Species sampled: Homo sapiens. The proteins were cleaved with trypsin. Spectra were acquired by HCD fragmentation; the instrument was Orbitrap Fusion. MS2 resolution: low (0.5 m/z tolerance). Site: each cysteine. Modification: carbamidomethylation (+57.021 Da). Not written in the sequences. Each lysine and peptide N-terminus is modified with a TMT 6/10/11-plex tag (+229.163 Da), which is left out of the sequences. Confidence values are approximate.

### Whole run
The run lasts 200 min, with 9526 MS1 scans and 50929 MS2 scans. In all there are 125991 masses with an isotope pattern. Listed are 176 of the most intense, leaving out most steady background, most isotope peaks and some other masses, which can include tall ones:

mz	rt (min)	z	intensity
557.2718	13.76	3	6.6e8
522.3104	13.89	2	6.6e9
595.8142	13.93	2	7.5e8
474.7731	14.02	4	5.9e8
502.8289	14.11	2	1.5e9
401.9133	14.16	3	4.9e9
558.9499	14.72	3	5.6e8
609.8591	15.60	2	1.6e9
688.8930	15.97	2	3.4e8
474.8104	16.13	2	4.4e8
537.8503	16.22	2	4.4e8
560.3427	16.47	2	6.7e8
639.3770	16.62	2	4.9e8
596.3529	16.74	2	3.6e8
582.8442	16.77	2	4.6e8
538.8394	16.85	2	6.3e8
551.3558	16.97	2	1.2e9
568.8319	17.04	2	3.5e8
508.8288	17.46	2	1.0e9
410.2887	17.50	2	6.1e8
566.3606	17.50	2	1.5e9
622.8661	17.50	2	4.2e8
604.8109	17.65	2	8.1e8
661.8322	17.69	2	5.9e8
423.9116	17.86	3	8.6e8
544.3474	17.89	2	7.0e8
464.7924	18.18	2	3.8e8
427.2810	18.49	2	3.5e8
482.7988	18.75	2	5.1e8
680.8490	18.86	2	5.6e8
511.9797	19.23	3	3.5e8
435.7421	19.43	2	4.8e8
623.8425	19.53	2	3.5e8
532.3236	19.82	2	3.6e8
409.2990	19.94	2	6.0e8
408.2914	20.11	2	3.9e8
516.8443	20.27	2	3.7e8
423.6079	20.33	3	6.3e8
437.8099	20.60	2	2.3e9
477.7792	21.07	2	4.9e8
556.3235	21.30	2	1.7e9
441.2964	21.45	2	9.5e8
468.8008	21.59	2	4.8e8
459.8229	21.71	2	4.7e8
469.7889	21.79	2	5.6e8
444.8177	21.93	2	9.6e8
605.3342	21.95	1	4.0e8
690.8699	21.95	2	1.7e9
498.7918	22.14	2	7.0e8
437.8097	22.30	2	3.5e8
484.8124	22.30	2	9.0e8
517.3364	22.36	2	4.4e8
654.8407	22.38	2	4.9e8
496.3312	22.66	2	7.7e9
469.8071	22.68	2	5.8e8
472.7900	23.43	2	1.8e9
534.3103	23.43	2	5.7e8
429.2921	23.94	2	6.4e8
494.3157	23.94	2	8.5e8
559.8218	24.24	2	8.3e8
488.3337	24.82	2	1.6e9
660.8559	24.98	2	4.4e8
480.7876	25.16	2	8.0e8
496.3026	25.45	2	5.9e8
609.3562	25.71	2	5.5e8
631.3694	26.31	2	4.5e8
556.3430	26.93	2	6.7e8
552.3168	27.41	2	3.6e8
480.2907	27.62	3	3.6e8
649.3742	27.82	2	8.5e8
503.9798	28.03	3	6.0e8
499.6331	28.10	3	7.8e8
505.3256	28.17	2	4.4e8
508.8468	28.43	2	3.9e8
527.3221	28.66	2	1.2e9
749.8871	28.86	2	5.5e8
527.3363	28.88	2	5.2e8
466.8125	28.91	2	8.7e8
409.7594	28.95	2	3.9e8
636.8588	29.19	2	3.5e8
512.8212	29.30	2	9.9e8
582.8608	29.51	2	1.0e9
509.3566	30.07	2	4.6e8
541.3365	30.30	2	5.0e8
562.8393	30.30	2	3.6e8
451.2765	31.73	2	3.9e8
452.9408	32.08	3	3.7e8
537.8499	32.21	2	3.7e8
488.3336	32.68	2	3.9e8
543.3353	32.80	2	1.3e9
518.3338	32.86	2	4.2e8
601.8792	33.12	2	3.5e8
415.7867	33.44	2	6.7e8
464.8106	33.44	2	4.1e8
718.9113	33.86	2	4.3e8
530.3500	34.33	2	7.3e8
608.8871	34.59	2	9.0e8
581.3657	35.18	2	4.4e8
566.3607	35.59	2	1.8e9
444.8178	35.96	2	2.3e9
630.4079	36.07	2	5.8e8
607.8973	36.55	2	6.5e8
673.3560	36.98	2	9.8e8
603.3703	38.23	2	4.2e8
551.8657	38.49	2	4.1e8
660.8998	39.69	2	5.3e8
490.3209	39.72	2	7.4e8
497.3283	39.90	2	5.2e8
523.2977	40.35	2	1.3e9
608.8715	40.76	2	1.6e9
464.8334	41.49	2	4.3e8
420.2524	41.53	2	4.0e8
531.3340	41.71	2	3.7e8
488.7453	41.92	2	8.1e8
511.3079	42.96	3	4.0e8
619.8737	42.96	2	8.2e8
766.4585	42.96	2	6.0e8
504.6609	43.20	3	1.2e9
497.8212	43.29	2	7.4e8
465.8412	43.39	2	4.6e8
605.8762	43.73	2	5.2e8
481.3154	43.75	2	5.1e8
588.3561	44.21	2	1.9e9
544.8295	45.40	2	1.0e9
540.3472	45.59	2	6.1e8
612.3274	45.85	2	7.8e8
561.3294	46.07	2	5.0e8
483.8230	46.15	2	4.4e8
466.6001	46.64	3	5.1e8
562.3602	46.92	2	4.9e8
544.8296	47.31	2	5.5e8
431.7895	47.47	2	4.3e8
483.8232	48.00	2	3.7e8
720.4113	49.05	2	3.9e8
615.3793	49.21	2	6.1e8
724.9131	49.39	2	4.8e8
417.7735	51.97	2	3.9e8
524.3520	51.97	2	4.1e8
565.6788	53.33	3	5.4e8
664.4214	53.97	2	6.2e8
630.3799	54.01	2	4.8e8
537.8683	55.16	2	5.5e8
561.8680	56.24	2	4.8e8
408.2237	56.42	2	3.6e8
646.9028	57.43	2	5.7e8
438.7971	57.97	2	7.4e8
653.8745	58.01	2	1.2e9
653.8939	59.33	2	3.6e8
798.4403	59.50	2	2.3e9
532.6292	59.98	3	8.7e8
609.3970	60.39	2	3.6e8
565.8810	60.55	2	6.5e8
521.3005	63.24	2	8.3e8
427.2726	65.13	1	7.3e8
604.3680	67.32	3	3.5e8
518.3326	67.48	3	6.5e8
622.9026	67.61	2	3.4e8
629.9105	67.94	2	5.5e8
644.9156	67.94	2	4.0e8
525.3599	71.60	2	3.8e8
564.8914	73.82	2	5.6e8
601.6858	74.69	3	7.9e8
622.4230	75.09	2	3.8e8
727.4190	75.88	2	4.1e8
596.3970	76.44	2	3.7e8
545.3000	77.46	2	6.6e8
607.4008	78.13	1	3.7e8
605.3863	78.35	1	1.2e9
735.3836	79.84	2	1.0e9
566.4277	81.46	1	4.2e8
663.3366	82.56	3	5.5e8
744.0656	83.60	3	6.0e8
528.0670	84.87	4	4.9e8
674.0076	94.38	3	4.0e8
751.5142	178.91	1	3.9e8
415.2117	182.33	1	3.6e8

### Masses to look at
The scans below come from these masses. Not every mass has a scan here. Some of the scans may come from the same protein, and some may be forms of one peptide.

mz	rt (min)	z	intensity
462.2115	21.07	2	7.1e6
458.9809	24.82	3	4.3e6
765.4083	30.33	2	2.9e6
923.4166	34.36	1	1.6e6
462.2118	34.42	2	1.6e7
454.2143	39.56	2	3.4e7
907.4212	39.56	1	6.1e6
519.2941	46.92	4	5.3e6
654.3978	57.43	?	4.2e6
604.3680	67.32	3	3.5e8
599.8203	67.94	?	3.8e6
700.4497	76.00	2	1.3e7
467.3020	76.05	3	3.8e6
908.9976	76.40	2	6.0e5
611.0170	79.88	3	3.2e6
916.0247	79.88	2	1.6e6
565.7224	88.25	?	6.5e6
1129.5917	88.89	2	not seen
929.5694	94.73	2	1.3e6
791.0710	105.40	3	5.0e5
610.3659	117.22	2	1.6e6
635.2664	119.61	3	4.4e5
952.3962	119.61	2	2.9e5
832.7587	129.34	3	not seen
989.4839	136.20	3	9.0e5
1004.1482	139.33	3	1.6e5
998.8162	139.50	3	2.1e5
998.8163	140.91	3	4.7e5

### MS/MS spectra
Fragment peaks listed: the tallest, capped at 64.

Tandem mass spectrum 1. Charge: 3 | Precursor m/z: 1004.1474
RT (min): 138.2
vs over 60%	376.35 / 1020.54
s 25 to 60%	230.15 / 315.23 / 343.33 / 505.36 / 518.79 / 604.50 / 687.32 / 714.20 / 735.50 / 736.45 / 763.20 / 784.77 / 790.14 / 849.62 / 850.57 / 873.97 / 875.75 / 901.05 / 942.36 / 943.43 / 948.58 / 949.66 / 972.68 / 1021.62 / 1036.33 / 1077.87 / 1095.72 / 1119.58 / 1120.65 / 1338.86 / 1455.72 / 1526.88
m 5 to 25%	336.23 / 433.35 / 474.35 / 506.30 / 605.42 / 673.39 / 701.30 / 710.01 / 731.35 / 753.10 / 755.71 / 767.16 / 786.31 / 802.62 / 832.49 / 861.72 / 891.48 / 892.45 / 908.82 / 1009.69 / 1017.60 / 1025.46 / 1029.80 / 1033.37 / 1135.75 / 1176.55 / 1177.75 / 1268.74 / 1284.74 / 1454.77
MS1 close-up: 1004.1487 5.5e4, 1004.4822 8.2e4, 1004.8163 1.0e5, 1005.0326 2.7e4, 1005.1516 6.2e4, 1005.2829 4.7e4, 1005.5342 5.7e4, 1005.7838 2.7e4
Best match: IMQSS(fo)SEVGYDAM(ox)AGDFVNMVEK
Confidence: 0.40
Not ruled out: IMQS(fo)SSEVGYDAM(ox)AGDFVNMVEK (0.40); IMQSSS(fo)EVGYDAM(ox)AGDFVNMVEK (0.10)
Localization is not certain.
Assigned peaks (first sequence): y1 +K 376.35, y2 +E 505.36, y3 +V 604.50, y4 +M 735.50, y5 +N 849.62, y6 +V 948.58, y7 +F 1095.72, y10 +AGD 1338.86, b1 +I 343.33, b2 +M 474.35, b6 891.48, b7 +E 1020.54, b8 +V 1119.58, b9 +G 1176.55, b11 +YD 1454.77, b12^2+ +A 763.20, b15^2+ +M(ox)AG 901.05, y5-NH3 832.49, a1 315.23, y2 13C 506.30, y3 13C 605.42, y6 13C 949.66, b7 13C 1021.62, b8 13C 1120.65

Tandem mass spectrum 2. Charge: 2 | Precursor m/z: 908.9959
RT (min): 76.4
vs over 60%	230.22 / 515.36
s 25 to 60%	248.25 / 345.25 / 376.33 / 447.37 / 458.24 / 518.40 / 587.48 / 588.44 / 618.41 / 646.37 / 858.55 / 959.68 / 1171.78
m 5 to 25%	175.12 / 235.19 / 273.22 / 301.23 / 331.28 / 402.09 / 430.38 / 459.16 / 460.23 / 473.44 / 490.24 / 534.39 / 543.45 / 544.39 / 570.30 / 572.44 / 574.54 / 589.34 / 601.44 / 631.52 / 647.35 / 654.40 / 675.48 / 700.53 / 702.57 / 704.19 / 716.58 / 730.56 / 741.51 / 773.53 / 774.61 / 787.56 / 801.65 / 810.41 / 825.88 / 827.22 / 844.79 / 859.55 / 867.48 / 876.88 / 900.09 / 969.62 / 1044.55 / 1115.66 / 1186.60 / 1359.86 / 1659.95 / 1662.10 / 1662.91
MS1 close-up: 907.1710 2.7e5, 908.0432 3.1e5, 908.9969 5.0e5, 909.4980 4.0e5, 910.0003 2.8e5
Best match: DLGMPDGEAALAAK
Confidence: 0.99
Assigned peaks: y1 +K 376.33, y2 +A 447.37, y3 +A 518.40, y4 +L 631.52, y5 +A 702.57, y6 +A 773.53, y8 +GE 959.68, y10 +PD 1171.78, y12 +GM 1359.86, b1 +D 345.25, b2 +L 458.24, b3 +G 515.36, b4 +M 646.37, b6 +PD 858.55, b8 +GE 1044.55, b9 +A 1115.66, b10 +A 1186.60, a4 618.41, a2 or y2-NH3 430.38, precursor-H2O^2+ 900.09, b4 13C 647.35, b6 13C 859.55

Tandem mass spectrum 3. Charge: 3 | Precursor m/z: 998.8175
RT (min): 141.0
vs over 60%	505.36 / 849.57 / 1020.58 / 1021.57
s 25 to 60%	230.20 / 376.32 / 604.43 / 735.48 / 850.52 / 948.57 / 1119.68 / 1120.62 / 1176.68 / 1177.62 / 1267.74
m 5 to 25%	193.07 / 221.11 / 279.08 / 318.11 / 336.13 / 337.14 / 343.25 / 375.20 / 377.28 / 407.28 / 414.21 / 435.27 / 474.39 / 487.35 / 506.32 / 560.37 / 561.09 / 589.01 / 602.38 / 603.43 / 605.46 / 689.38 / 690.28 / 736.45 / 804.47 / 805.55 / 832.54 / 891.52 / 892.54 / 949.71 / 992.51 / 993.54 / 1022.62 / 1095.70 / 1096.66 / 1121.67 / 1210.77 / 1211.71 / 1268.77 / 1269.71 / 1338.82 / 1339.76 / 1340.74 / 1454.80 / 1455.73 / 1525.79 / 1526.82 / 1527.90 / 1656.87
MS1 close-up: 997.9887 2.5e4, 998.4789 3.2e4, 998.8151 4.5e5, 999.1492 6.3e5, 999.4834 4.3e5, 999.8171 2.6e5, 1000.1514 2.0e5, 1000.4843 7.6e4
Best match: IMQSS(fo)SEVGYDAMAGDFVNMVEK
Confidence: 0.75
Not ruled out: IMQS(fo)SSEVGYDAMAGDFVNMVEK (0.05); IMQSSS(fo)EVGYDAMAGDFVNMVEK (0.05)
Localization is not certain.
Assigned peaks (first sequence): y1 +K 376.32, y2 +E 505.36, y3 +V 604.43, y4 +M 735.48, y5 +N 849.57, y6 +V 948.57, y7 +F 1095.70, y8 +D 1210.77, y9 +G 1267.74, y10 +A 1338.82, b1 +I 343.25, b2 +M 474.39, b3 +Q 602.38, b4 +S 689.38, b5 +S(fo) 804.47, b6 +S 891.52, b7 +E 1020.58, b8 +V 1119.68, b8^2+ 560.37, b9 +G 1176.68, b9^2+ 589.01, b10 +Y 1339.76, b11 +D 1454.80, b12 +A 1525.79, b13 +M 1656.87, y2-H2O 487.35, y5-NH3 832.54, y1 13C 377.28, y2 13C 506.32, y3 13C 605.46, y4 13C 736.45, b5 13C 805.55, y5 13C 850.52, b6 13C 892.54, y6 13C 949.71, b7 13C 1021.57, y7 13C 1096.66, b8 13C 1120.62, y8 13C 1211.71, y9 13C 1268.77, b10 13C 1340.74, b11 13C 1455.73, b12 13C 1526.82

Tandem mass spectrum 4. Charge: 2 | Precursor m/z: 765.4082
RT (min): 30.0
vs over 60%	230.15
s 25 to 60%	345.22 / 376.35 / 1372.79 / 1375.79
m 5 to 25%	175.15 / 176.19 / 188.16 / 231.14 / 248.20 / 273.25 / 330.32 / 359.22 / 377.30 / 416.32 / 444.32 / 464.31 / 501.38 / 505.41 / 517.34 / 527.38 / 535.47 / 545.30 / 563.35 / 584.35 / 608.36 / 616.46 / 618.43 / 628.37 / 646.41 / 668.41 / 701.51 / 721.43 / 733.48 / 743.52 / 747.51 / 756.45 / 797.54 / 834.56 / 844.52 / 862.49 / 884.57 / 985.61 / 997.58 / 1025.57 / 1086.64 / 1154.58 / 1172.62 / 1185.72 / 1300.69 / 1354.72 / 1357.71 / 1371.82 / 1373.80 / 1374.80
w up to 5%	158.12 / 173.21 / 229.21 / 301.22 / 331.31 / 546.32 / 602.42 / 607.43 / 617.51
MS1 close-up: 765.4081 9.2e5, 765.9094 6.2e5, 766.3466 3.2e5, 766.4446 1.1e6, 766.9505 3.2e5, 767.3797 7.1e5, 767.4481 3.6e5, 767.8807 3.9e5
Best match: DVTTSEYEK
Confidence: 0.99
Assigned peaks: y1 +K 376.35, y2 +E 505.41, y3 +Y 668.41, y4 +E 797.54, y5 +S 884.57, y6 +T 985.61, y7 +T 1086.64, y8 +V 1185.72, b1 +D 345.22, b2 +V 444.32, b3 +T 545.30, b4 +T 646.41, b5 +S 733.48, b6 +E 862.49, b7 +Y 1025.57, b8 +E 1154.58, y1-NH3 359.22, y8-H2O^2+ 584.35, b3-H2O 527.38, b4-H2O 628.37, b6-H2O 844.52, a2 416.32, a3 517.34, a4 618.43, a6 834.56, a7 997.58, precursor-H2O^2+ 756.45, y1 13C 377.30, b3 13C 546.32

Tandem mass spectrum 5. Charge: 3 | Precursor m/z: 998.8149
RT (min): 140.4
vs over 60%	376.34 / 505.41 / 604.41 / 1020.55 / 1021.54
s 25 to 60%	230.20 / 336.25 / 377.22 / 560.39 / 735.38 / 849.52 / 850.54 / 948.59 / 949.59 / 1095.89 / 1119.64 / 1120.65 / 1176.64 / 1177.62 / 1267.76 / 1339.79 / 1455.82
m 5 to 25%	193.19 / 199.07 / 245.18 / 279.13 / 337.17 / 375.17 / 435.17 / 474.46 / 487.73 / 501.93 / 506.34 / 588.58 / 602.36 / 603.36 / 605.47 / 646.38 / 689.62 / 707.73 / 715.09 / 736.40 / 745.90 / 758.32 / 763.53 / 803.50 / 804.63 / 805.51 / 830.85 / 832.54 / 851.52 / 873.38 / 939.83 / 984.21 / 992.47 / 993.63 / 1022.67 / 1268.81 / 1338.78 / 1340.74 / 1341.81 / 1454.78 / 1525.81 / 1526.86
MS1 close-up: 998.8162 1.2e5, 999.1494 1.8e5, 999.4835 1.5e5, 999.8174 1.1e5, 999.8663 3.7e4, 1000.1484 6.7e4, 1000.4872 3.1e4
Best match: IMQSS(fo)SEVGYDAMAGDFVNMVEK
Confidence: 0.40
Not ruled out: IMQSSS(fo)EVGYDAMAGDFVNMVEK (0.40); IMQS(fo)SSEVGYDAMAGDFVNMVEK (0.10)
Localization is not certain.
Assigned peaks (first sequence): y1 +K 376.34, y2 +E 505.41, y3 +V 604.41, y5 +NM 849.52, y6 +V 948.59, y9 +GDF 1267.76, y10 +A 1338.78, b2 +IM 474.46, b3 +Q 602.36, b7 1020.55, b8 +V 1119.64, b8^2+ 560.39, b9 +G 1176.64, b10 +Y 1339.79, b11 +D 1454.78, b12 +A 1525.81, b12^2+ 763.53, y5-NH3 832.54, y11^2+ or y4 735.38, y18^2+ or y7 1095.89, y1 13C 377.22, y2 13C 506.34, y3 13C 605.47, y5 13C 850.54, y6 13C 949.59, b7 13C 1021.54, b8 13C 1120.65, b9 13C 1177.62, y9 13C 1268.81, b10 13C 1340.74, b12 13C 1526.86

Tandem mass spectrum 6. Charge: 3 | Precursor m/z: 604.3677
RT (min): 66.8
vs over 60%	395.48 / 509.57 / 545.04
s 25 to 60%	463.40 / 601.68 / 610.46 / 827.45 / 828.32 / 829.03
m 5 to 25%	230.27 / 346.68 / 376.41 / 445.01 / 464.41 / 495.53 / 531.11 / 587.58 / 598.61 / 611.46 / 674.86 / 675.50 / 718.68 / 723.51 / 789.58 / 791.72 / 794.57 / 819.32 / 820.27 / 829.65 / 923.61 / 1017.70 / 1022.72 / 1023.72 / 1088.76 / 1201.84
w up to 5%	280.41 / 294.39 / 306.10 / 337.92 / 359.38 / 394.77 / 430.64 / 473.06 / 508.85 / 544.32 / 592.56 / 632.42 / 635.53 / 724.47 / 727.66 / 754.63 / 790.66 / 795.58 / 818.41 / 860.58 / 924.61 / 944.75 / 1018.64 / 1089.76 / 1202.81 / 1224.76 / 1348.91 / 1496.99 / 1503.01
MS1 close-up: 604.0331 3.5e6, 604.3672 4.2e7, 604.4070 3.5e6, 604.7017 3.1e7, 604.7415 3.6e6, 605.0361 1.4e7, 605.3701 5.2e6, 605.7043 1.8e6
Best match: KSDVEAIFSK
Confidence: 0.99
Assigned peaks: y1 +K 376.41, y2 +S 463.40, y3 +F 610.46, y4 +I 723.51, y5 +A 794.57, y6 +E 923.61, y7 +V 1022.72, y9 +SD 1224.76, b1 +K 587.58, b1^2+ 294.39, b2^2+ +S 337.92, b3 +D 789.58, b3^2+ 395.48, b4^2+ +V 445.01, b5 +E 1017.70, b5^2+ 509.57, b6 +A 1088.76, b6^2+ 545.04, b7 +I 1201.84, b7^2+ 601.68, b8 +F 1348.91, b9^2+ +S 718.68, y1-NH3 359.38, precursor-H2O^3+ 598.61, y2 13C 464.41, y3 13C 611.46, y4 13C 724.47, b3 13C 790.66, y5 13C 795.58, y6 13C 924.61, b5 13C 1018.64, y7 13C 1023.72, b6 13C 1089.76, b7 13C 1202.81

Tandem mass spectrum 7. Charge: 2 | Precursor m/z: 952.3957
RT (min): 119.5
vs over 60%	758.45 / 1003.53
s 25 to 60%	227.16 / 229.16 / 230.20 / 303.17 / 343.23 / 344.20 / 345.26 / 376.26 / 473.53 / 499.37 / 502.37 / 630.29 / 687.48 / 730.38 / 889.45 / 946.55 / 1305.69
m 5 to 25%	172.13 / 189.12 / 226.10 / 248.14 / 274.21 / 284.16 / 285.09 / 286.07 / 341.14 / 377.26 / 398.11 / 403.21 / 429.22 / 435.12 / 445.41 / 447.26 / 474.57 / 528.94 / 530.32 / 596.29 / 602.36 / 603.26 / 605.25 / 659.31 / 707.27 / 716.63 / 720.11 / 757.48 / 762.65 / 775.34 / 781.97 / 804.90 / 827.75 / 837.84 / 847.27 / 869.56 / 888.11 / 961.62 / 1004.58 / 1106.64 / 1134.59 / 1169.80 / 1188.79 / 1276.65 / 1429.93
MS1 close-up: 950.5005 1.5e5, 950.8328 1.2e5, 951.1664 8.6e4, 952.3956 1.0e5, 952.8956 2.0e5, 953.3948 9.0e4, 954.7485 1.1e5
Best match: DPGMGAMGGMGGGMGGGMF
Confidence: 0.99
Assigned peaks: b1 +D 345.26, b3 +PG 499.37, b4 +M 630.29, b5 +G 687.48, b6 +A 758.45, b7 +M 889.45, b8 +G 946.55, b9 +G 1003.53, b10 +M 1134.59, b13 +GGG 1305.69, a4 602.36, a5 659.31, b9 13C 1004.58

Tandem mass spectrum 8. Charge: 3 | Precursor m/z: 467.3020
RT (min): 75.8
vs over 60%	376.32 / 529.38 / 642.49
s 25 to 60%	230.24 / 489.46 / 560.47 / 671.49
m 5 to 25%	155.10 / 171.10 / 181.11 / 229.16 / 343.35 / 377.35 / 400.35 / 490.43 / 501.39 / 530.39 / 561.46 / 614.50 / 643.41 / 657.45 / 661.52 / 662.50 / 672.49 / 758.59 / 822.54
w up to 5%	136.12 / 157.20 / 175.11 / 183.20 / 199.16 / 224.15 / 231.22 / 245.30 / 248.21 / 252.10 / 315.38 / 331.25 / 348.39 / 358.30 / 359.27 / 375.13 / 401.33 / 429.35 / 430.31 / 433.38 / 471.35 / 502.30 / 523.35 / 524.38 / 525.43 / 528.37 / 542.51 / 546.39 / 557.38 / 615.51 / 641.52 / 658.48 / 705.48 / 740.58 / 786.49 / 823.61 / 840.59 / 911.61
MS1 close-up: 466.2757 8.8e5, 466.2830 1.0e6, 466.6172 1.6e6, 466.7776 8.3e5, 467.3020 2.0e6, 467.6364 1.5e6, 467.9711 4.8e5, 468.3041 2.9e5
Best match: IGELPTALK
Confidence: 0.99
Assigned peaks: y1 +K 376.32, y2 +L 489.46, y3 +A 560.47, y4 +T 661.52, y4^2+ 331.25, y5 +P 758.59, b1 +I 343.35, b2 +G 400.35, b4 +EL 642.49, b6 +PT 840.59, b7 +A 911.61, y1-H2O 358.30, y5-H2O 740.58, b6-H2O 822.54, a1 315.38, a4 614.50, b3 or y8^2+ 529.38, y1 13C 377.35, b2 13C 401.33, y2 13C 490.43, y3 13C 561.46, b4 13C 643.41, y4 13C 662.50, b6-H2O 13C 823.61

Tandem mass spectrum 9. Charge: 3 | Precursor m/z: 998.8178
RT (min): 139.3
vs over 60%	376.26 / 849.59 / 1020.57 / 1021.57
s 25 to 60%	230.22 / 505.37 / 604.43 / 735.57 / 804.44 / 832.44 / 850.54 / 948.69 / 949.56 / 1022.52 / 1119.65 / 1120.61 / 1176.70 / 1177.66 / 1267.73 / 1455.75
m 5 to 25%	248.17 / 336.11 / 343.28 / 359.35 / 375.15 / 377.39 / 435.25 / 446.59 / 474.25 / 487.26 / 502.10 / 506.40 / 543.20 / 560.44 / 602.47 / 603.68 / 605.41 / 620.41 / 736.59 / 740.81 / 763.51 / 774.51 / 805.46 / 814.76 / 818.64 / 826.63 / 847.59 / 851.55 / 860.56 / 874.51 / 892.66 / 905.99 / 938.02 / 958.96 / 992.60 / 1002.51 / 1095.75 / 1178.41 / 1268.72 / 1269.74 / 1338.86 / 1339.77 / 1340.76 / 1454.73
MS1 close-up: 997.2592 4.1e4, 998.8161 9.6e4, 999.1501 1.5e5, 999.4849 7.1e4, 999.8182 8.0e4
Best match: IMQS(fo)SSEVGYDAMAGDFVNMVEK
Confidence: 0.55
Not ruled out: IMQSS(fo)SEVGYDAMAGDFVNMVEK (0.30)
Localization is not certain.
Assigned peaks (first sequence): y1 +K 376.26, y2 +E 505.37, y3 +V 604.43, y4 +M 735.57, y5 +N 849.59, y6 +V 948.69, y7 +F 1095.75, y9 +GD 1267.73, y10 +A 1338.86, b1 +I 343.28, b2 +M 474.25, b3 +Q 602.47, b5 +S(fo)S 804.44, b7 +SE 1020.57, b8 +V 1119.65, b9 +G 1176.70, b10 +Y 1339.77, b11 +D 1454.73, b12^2+ +A 763.51, b6-NH3 874.51, b7-H2O 1002.51, a7 992.60, y1-NH3 or b4^2+ 359.35, y1 13C 377.39, y2 13C 506.40, y3 13C 605.41, y4 13C 736.59, b5 13C 805.46, y5 13C 850.54, y6 13C 949.56, y9 13C 1268.72, b10 13C 1340.76

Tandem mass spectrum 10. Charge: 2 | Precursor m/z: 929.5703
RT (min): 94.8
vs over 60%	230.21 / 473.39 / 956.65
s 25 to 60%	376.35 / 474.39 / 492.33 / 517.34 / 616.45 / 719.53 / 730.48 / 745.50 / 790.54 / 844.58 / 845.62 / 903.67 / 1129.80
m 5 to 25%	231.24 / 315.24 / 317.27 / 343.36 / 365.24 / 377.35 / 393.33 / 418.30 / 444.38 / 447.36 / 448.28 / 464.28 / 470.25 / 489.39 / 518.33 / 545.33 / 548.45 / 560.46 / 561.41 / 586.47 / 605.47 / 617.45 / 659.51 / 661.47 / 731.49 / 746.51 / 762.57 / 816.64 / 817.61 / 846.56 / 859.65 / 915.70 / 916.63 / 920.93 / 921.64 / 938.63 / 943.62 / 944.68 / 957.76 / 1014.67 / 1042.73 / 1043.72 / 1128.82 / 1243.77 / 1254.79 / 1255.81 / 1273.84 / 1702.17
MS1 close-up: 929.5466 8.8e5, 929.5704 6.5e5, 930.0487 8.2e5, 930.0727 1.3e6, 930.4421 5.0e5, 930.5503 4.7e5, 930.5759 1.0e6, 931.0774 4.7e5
Best match: LTTAEVVVTEIPK
Confidence: 0.99
Assigned peaks: y1 +K 376.35, y2 +P 473.39, y3 +I 586.47, y5 +TE 816.64, y6 +V 915.70, y7 +V 1014.67, b1 +L 343.36, b2 +T 444.38, b3 +T 545.33, b4 +A 616.45, b5 +E 745.50, b6 +V 844.58, b7 +V 943.62, b8 +V 1042.73, y8-H2O^2+ 548.45, b10-H2O 1254.79, a1 315.24, a3 517.34, precursor-H2O^2+ 920.93, y1 13C 377.35, y2 13C 474.39

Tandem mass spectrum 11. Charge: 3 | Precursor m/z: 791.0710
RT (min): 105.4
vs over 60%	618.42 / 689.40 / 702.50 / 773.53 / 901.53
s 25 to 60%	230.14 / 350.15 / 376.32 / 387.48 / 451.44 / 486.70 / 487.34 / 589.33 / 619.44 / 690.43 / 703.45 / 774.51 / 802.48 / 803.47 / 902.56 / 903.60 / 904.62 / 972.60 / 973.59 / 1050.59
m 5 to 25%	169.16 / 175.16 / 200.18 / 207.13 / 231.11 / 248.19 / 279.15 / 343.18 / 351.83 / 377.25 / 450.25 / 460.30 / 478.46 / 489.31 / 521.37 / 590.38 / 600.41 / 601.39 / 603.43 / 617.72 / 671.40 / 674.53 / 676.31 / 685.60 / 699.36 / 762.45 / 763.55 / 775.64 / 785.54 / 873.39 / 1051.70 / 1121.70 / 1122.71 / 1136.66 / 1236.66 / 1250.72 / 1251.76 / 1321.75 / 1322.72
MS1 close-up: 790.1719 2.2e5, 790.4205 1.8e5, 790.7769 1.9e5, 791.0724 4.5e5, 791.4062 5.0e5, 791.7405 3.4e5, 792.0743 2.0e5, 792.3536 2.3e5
Best match: TEELAQAYDAFTLAPASTSR
Confidence: 0.99
Assigned peaks: y1 +R 175.16, y4 +STS 450.25, y5 +A 521.37, y6 +P 618.42, y7 +A 689.40, y8 +L 802.48, y9 +T 903.60, y10 +F 1050.59, y11 +A 1121.70, y12 +D 1236.66, b2 +TE 460.30, b3 +E 589.33, b4 +L 702.50, b5 +A 773.53, b5^2+ 387.48, b6 +Q 901.53, b6^2+ 451.44, b7 +A 972.60, b9 +YD 1250.72, b10 +A 1321.75, y6-H2O 600.41, y6-NH3 601.39, y7-H2O 671.40, b3 13C 590.38, y6 13C 619.44, y7 13C 690.43, b4 13C 703.45, b5 13C 774.51, b6 13C 902.56, y9 13C 904.62, b7 13C 973.59, y10 13C 1051.70, y11 13C 1122.71, b10 13C 1322.72

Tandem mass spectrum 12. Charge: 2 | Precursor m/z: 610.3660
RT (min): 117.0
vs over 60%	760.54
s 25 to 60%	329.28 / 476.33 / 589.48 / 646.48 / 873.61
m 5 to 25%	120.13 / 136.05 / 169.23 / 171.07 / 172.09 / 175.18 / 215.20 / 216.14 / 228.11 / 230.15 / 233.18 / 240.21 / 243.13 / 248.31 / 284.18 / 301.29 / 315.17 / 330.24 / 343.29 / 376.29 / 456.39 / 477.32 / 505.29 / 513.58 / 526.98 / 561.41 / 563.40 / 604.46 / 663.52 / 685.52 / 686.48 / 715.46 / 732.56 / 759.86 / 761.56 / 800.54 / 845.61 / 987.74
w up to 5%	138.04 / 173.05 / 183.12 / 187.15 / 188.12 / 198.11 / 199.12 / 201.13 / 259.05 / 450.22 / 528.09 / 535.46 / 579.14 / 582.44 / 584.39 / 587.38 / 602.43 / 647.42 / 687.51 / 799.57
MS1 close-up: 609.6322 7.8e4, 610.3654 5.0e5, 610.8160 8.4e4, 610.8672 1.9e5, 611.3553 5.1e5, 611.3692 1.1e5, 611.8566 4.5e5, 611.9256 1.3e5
Best match: VFIGNLNTL
Confidence: 0.99
Assigned peaks: y2 +TL 233.18, b1 +V 329.28, b2 +F 476.33, b3 +I 589.48, b4 +G 646.48, b5 +N 760.54, b6 +L 873.61, b7 +N 987.74, y2-H2O 215.20, y2-NH3 216.14, a1 301.29, a3 561.41, a5 732.56, a6 845.61, imm. F 120.13, b2 13C 477.32, b4 13C 647.42, b5 13C 761.56

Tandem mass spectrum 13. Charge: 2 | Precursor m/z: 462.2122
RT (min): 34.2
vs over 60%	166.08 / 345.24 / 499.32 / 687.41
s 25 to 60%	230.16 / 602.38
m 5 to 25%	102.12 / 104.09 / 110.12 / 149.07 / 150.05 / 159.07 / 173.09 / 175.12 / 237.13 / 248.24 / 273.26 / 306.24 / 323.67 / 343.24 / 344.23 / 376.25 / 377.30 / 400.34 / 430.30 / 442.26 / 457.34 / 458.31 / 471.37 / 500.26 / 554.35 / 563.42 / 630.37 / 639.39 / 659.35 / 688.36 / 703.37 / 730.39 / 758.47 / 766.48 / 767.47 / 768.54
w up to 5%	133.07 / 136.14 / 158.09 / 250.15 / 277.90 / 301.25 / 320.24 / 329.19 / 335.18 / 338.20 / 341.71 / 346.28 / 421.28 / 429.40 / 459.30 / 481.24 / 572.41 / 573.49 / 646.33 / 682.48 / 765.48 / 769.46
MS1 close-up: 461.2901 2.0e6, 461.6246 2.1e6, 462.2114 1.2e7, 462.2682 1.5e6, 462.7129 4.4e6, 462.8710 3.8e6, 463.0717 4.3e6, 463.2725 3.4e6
Relative to scan 7, this peptide measures about 980.37 Da lighter. Recurring here: scan 7's b1, b3, b4, b5 and b6.
Best match: DPGMGAM(ox)
Confidence: 0.90
Not ruled out: DPGM(ox)GAM (0.05)
Localization is not certain.
Assigned peaks (first sequence): y1 +M(ox) 166.08, y2 +A 237.13, b1 +D 345.24, b2 +P 442.26, b3 +G 499.32, b4 +M 630.37, b5 +G 687.41, b6 +A 758.47, y1-NH3 149.07, b3-H2O 481.24, a3 471.37, a4 602.38, a5 659.35, a6 730.39, imm. M 104.09, b3 13C 500.26, b5 13C 688.36

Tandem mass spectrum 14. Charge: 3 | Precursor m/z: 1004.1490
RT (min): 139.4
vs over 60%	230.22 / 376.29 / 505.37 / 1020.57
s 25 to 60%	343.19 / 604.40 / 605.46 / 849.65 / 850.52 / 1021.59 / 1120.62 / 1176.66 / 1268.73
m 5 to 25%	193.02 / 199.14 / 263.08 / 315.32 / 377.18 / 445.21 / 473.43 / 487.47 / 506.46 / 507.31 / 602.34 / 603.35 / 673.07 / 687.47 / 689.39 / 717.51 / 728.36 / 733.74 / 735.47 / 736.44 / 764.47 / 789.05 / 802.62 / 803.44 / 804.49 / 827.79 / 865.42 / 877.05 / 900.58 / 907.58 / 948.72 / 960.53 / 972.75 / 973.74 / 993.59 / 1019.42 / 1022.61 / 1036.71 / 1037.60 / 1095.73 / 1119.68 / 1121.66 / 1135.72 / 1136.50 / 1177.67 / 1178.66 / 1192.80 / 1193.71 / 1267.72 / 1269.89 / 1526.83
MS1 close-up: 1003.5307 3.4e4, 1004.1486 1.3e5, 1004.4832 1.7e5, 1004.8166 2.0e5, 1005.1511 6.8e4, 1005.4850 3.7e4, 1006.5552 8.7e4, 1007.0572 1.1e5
Best match: IMQSS(fo)SEVGYDAM(ox)AGDFVNMVEK
Confidence: 0.50
Not ruled out: IMQS(fo)SSEVGYDAM(ox)AGDFVNMVEK (0.30); IMQSSS(fo)EVGYDAM(ox)AGDFVNMVEK (0.05)
Localization is not certain.
Assigned peaks (first sequence): y1 +K 376.29, y2 +E 505.37, y3 +V 604.40, y4 +M 735.47, y5 +N 849.65, y6 +V 948.72, y7 +F 1095.73, y9 +GD 1267.72, b1 +I 343.19, b3 +MQ 602.34, b4 +S 689.39, b5 +S(fo) 804.49, b7 +SE 1020.57, b8 +V 1119.68, b9 +G 1176.66, y2-H2O 487.47, y4-H2O 717.51, y8-NH3 1193.71, a1 315.32, y1 13C 377.18, y2 13C 506.46, y5 13C 850.52, b9 13C 1177.67

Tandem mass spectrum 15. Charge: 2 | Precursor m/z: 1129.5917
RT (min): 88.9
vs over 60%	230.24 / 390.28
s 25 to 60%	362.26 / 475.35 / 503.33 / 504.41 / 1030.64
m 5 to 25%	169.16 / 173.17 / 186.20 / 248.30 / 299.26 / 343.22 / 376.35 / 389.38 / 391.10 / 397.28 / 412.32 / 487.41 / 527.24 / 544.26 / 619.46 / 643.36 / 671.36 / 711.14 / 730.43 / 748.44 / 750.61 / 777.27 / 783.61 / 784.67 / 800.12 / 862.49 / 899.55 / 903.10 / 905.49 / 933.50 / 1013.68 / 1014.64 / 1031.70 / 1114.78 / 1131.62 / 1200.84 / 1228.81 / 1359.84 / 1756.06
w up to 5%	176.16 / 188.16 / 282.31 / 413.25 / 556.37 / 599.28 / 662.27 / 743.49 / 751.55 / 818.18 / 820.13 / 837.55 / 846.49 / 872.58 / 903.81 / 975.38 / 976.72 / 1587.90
Best match: CIPALDS(fo)LTPANEDQK
Confidence: 0.90
Assigned peaks: y1 +K 376.35, y2 +Q 504.41, y3 +D 619.46, y4 +E 748.44, y5 +N 862.49, y6 +A 933.50, y7 +P 1030.64, y8 +T 1131.62, y10 +S(fo)L 1359.84, y12 +LD 1587.90, y14 +PA 1756.06, b1 +C 390.28, b2 +I 503.33, b4 +PA 671.36, b5 +L 784.67, b6 +D 899.55, b7 +S(fo) 1014.64, b9 +LT 1228.81, y2-NH3 487.41, y4-H2O 730.43, y7-NH3 1013.68, y8-NH3 1114.78, a1 362.26, a2 475.35, a4 643.36, b1 13C 391.10, y7 13C 1031.70

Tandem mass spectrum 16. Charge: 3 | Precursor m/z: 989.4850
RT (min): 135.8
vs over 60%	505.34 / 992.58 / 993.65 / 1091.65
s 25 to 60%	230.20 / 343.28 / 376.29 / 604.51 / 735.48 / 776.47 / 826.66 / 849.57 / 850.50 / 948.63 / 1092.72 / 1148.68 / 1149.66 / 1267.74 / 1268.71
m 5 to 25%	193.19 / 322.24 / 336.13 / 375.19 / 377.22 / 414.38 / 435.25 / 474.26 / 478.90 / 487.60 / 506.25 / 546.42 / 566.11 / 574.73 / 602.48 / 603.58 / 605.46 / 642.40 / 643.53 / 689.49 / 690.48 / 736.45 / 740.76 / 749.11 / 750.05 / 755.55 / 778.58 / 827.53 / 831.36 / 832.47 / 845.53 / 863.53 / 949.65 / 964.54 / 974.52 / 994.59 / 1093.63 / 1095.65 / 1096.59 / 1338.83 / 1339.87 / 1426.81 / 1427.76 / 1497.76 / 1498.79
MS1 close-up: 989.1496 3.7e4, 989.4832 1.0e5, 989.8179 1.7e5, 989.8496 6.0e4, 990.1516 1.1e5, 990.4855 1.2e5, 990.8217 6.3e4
Best match: IMQSSSEVGYDAMAGDFVNMVEK
Confidence: 0.99
Assigned peaks: y1 +K 376.29, y2 +E 505.34, y3 +V 604.51, y4 +M 735.48, y5 +N 849.57, y6 +V 948.63, y7 +F 1095.65, y9 +GD 1267.74, y10 +A 1338.83, b1 +I 343.28, b2 +M 474.26, b3 +Q 602.48, b4 +S 689.49, b5 +S 776.47, b6 +S 863.53, b7 +E 992.58, b8 +V 1091.65, b9 +G 1148.68, b11 +YD 1426.81, b12 +A 1497.76, b6-H2O 845.53, b7-H2O 974.52, a7 964.54, y1 13C 377.22, y2 13C 506.25, y3 13C 605.46, y4 13C 736.45, y6 13C 949.65, b7 13C 993.65, b8 13C 1092.72, y7 13C 1096.59, b9 13C 1149.66, y9 13C 1268.71, b11 13C 1427.76, b12 13C 1498.79

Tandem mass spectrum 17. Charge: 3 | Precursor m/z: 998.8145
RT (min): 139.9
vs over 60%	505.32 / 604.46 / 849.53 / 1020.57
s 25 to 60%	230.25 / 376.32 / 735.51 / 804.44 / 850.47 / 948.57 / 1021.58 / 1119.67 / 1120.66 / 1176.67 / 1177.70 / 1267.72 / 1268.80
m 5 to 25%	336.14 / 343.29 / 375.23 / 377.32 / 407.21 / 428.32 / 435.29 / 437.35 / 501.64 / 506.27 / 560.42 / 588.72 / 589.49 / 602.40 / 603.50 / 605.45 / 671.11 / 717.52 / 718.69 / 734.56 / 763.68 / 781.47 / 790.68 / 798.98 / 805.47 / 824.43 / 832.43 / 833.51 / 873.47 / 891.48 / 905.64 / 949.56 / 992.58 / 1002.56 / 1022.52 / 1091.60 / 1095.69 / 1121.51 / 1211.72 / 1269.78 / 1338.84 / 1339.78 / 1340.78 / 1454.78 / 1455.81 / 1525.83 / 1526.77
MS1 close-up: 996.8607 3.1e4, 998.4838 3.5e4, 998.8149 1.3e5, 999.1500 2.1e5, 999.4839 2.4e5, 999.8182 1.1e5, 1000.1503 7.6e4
Compared with scan 16, this peptide measures about 27.99 Da heavier. The peaks in common include scan 16's y2, y3, y4, y5, y6, y7, y9 and y10. Moved by the same mass: scan 16's b5 to 804.44, b6 to 891.48, b7 to 1020.57, b8 to 1119.67, b9 to 1176.67.
Best match: IMQS(fo)SSEVGYDAMAGDFVNMVEK
Confidence: 0.55
Not ruled out: IMQSS(fo)SEVGYDAMAGDFVNMVEK (0.30)
Localization is not certain.
Assigned peaks (first sequence): y1 +K 376.32, y2 +E 505.32, y3 +V 604.46, y4 +M 735.51, y5 +N 849.53, y6 +V 948.57, y7 +F 1095.69, y9 +GD 1267.72, y10 +A 1338.84, b1 +I 343.29, b3 +MQ 602.40, b5 +S(fo)S 804.44, b6 +S 891.48, b7 +E 1020.57, b8 +V 1119.67, b9 +G 1176.67, b10 +Y 1339.78, b11 +D 1454.78, b12 +A 1525.83, b12^2+ 763.68, b6-H2O 873.47, b7-H2O 1002.56, a7 992.58, a8 1091.60, b4 or y4-H2O 717.52, y1 13C 377.32, y2 13C 506.27, b3 13C 603.50, y3 13C 605.45, b5 13C 805.47, y5 13C 850.47, y6 13C 949.56, b7 13C 1021.58, b8 13C 1120.66, b9 13C 1177.70, y9 13C 1268.80, b10 13C 1340.78, b11 13C 1455.81, b12 13C 1526.77

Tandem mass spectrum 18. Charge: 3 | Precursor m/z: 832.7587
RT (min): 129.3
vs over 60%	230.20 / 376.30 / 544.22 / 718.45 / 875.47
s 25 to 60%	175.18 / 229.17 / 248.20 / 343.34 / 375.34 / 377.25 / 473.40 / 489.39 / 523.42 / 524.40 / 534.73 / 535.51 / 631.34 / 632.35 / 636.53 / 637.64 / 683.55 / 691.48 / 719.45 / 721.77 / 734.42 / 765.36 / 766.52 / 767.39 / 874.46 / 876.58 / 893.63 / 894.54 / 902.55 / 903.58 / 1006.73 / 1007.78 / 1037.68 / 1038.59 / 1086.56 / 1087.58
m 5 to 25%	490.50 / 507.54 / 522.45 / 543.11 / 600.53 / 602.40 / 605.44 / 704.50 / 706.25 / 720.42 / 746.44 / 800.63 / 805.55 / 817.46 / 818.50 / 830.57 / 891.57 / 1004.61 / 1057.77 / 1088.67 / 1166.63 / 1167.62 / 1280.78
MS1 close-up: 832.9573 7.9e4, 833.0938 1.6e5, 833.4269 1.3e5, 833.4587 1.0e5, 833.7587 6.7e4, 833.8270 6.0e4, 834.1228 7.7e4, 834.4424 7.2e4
Best match: NQMDIATTLLEYGADANAVTR
Confidence: 0.99
Assigned peaks: y1 +R 175.18, y3 +VT 375.34, y6 +ANA 631.34, y7 +D 746.44, y8 +A 817.46, y9 +G 874.46, y10 +Y 1037.68, y11 +E 1166.63, b4 718.45, b6 +IA 902.55, b8-H2O 1086.56, b8-H2O 13C 1087.58

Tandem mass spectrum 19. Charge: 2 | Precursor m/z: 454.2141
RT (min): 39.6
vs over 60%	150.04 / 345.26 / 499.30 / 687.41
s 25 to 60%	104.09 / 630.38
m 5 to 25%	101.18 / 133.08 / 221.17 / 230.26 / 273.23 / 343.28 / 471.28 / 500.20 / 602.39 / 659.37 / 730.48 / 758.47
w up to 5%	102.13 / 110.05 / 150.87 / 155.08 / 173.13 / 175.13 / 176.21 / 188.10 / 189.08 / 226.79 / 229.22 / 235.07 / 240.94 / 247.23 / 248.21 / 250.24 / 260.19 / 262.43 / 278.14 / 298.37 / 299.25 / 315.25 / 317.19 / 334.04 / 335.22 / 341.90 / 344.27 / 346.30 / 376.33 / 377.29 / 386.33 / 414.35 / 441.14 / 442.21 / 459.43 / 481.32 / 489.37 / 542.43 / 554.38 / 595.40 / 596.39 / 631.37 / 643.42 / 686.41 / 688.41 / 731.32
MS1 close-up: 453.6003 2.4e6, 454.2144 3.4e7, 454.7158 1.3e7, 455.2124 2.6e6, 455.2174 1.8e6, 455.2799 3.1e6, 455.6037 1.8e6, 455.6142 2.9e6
Against scan 13, the neutral mass is about 16.00 Da lighter. Recurring here: scan 13's b1, b2, b3, b4, b5 and b6. Shifted by that mass: scan 13's y1 to 150.04, y2 to 221.17.
Best match: DPGMGAM
Confidence: 0.99
Assigned peaks: y1 +M 150.04, y2 +A 221.17, b1 +D 345.26, b2 +P 442.21, b3 +G 499.30, b4 +M 630.38, b5 +G 687.41, b6 +A 758.47, y1-NH3 133.08, b3-H2O 481.32, a2 414.35, a3 471.28, a4 602.39, a5 659.37, a6 730.48, imm. M 104.09, b3 13C 500.20, b4 13C 631.37, b5 13C 688.41

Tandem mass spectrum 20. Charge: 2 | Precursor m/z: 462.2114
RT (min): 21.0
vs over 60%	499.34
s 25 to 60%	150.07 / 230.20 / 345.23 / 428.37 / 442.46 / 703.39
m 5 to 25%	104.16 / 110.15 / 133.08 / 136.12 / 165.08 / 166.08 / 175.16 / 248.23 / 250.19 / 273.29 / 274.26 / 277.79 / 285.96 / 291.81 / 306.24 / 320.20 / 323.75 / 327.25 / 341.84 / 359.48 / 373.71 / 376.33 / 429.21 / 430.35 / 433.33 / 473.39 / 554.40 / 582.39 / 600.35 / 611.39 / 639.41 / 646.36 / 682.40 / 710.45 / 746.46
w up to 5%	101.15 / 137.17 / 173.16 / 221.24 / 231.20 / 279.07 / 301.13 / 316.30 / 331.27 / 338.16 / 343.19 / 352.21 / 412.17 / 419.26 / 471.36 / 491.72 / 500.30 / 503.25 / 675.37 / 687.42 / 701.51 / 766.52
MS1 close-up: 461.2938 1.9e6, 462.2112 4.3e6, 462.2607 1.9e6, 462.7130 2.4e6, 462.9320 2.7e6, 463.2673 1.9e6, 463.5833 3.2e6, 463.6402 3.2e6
Relative to scan 19, this peptide measures about 15.99 Da heavier. Recurring here: that scan's b1, b3, y1 and y2. Shifted by that mass: that scan's b4 to 646.36, b5 to 703.39.
Best match: DPGM(ox)GAM
Confidence: 0.99
Assigned peaks: y1 +M 150.07, y2 +A 221.24, b1 +D 345.23, b3 +PG 499.34, b4 +M(ox) 646.36, b5 +G 703.39, y1-NH3 133.08, a3 471.36, a5 675.37, a6 746.46, imm. M 104.16, b3 13C 500.30

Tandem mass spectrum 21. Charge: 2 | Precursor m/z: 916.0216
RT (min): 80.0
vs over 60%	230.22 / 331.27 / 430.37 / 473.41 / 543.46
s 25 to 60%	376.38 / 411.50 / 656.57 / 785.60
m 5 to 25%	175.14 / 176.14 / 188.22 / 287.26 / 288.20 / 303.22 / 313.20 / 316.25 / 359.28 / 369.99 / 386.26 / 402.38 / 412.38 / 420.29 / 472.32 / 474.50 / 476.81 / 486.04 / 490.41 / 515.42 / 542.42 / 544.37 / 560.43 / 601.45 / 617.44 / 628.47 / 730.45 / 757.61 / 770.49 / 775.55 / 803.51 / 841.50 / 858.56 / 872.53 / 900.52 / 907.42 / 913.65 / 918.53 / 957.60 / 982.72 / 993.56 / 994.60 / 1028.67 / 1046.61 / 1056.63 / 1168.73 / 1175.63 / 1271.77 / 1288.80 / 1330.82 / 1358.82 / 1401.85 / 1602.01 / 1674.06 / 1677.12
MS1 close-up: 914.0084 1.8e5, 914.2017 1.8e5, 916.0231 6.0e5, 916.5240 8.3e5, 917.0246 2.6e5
Best match: TVIIEQS(fo)WGSPK
Confidence: 0.90
Assigned peaks: y1 +K 376.38, y2 +P 473.41, y3 +S 560.43, y4 +G 617.44, y5 +W 803.51, y6 +S(fo) 918.53, y7 +Q 1046.61, y8 +E 1175.63, y9 +I 1288.80, y10 +I 1401.85, b1 +T 331.27, b2 +V 430.37, b3 +I 543.46, b4 +I 656.57, b5 +E 785.60, b6 +Q 913.65, b7 +S(fo) 1028.67, b9 +WG 1271.77, b10 +S 1358.82, y1-NH3 359.28, y3-H2O 542.42, y6-H2O 900.52, a1 303.22, a2 402.38, a3 515.42, a4 628.47, a5 757.61, a10 1330.82, precursor-H2O^2+ 907.42, y2 13C 474.50, b3 13C 544.37

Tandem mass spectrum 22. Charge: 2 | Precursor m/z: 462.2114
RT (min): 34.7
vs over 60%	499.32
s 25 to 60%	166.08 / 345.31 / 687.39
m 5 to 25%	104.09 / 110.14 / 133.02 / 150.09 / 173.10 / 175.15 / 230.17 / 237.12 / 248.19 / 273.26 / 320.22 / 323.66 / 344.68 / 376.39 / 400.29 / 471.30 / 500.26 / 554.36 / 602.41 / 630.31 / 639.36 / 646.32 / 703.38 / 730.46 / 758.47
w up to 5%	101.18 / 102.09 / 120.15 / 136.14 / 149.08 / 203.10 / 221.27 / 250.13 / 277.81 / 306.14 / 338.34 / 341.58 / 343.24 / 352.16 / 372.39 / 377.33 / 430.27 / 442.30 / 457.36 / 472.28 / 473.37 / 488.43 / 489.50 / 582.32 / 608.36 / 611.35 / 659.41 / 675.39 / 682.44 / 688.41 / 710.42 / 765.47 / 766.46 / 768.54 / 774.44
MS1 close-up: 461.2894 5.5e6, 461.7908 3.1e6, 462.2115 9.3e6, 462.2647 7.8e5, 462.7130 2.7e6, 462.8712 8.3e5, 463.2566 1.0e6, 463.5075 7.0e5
The same precursor as scan 20, but 14 min later. Recurring here: scan 20's b1, b3, b4, b5, y1 and y2.
Best match: DPGM(ox)GAM
Confidence: 0.99
Assigned peaks: y1 +M 150.09, y2 +A 221.27, b1 +D 345.31, b2 +P 442.30, b3 +G 499.32, b4 +M(ox) 646.32, b5 +G 703.38, b6 +A 774.44, y2-H2O 203.10, a3 471.30, imm. M 104.09, b3 13C 500.26

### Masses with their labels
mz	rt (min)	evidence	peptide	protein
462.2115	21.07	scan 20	DPGM(ox)GAM	HSPD1
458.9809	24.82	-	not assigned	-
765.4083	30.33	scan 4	DVTTSEYEK	HSPD1
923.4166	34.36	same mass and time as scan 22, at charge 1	DPGM(ox)GAM	HSPD1
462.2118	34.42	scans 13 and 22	DPGM(ox)GAM	HSPD1
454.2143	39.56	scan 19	DPGMGAM	HSPD1
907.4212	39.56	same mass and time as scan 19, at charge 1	DPGMGAM	HSPD1
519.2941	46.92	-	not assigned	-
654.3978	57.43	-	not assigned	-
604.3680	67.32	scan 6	KSDVEAIFSK	HNRNPC (or a close relative)
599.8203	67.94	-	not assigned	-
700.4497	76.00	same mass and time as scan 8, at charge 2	IGELPTALK	CKAP5
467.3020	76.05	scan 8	IGELPTALK	CKAP5
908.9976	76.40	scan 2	DLGMPDGEAALAAK	KANK2
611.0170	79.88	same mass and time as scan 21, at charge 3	TVIIEQS(fo)WGSPK	HSPD1
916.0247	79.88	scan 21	TVIIEQS(fo)WGSPK	HSPD1
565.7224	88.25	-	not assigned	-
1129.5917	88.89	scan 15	CIPALDS(fo)LTPANEDQK	HSPD1
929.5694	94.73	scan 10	LTTAEVVVTEIPK	HSPD1
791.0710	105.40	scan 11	TEELAQAYDAFTLAPASTSR	KDM6B
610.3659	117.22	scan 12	VFIGNLNTL	HNRNPC (or a close relative)
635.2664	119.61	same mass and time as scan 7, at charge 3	DPGMGAMGGMGGGMGGGMF	HSPD1
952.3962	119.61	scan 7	DPGMGAMGGMGGGMGGGMF	HSPD1
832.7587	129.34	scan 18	NQMDIATTLLEYGADANAVTR	ANK3
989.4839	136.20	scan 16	IMQSSSEVGYDAMAGDFVNMVEK	HSPD1
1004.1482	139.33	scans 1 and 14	IMQSS(fo)SEVGYDAM(ox)AGDFVNMVEK (site uncertain)	HSPD1
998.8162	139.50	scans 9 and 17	IMQS(fo)SSEVGYDAMAGDFVNMVEK (site uncertain)	HSPD1
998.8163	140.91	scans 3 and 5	IMQSS(fo)SEVGYDAMAGDFVNMVEK (site uncertain)	HSPD1

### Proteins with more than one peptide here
- Scans 1, 3, 4, 5, 7, 9, 10, 13, 14, 15, 16, 17, 19, 20, 21 and 22: 7 peptides of 60 kDa heat shock protein, mitochondrial (HSPD1, P10809). These scans cover residues 61-72, 379-387, 447-462, 494-516, 539-551 and 555-573 of its 573 residues.
- Scans 6 and 12: 2 peptides of Heterogeneous nuclear ribonucleoproteins C1/C2 (HNRNPC, P07910). These scans cover residues 18-26 and 30-39 of its 306 residues. Each could also come from a close relative.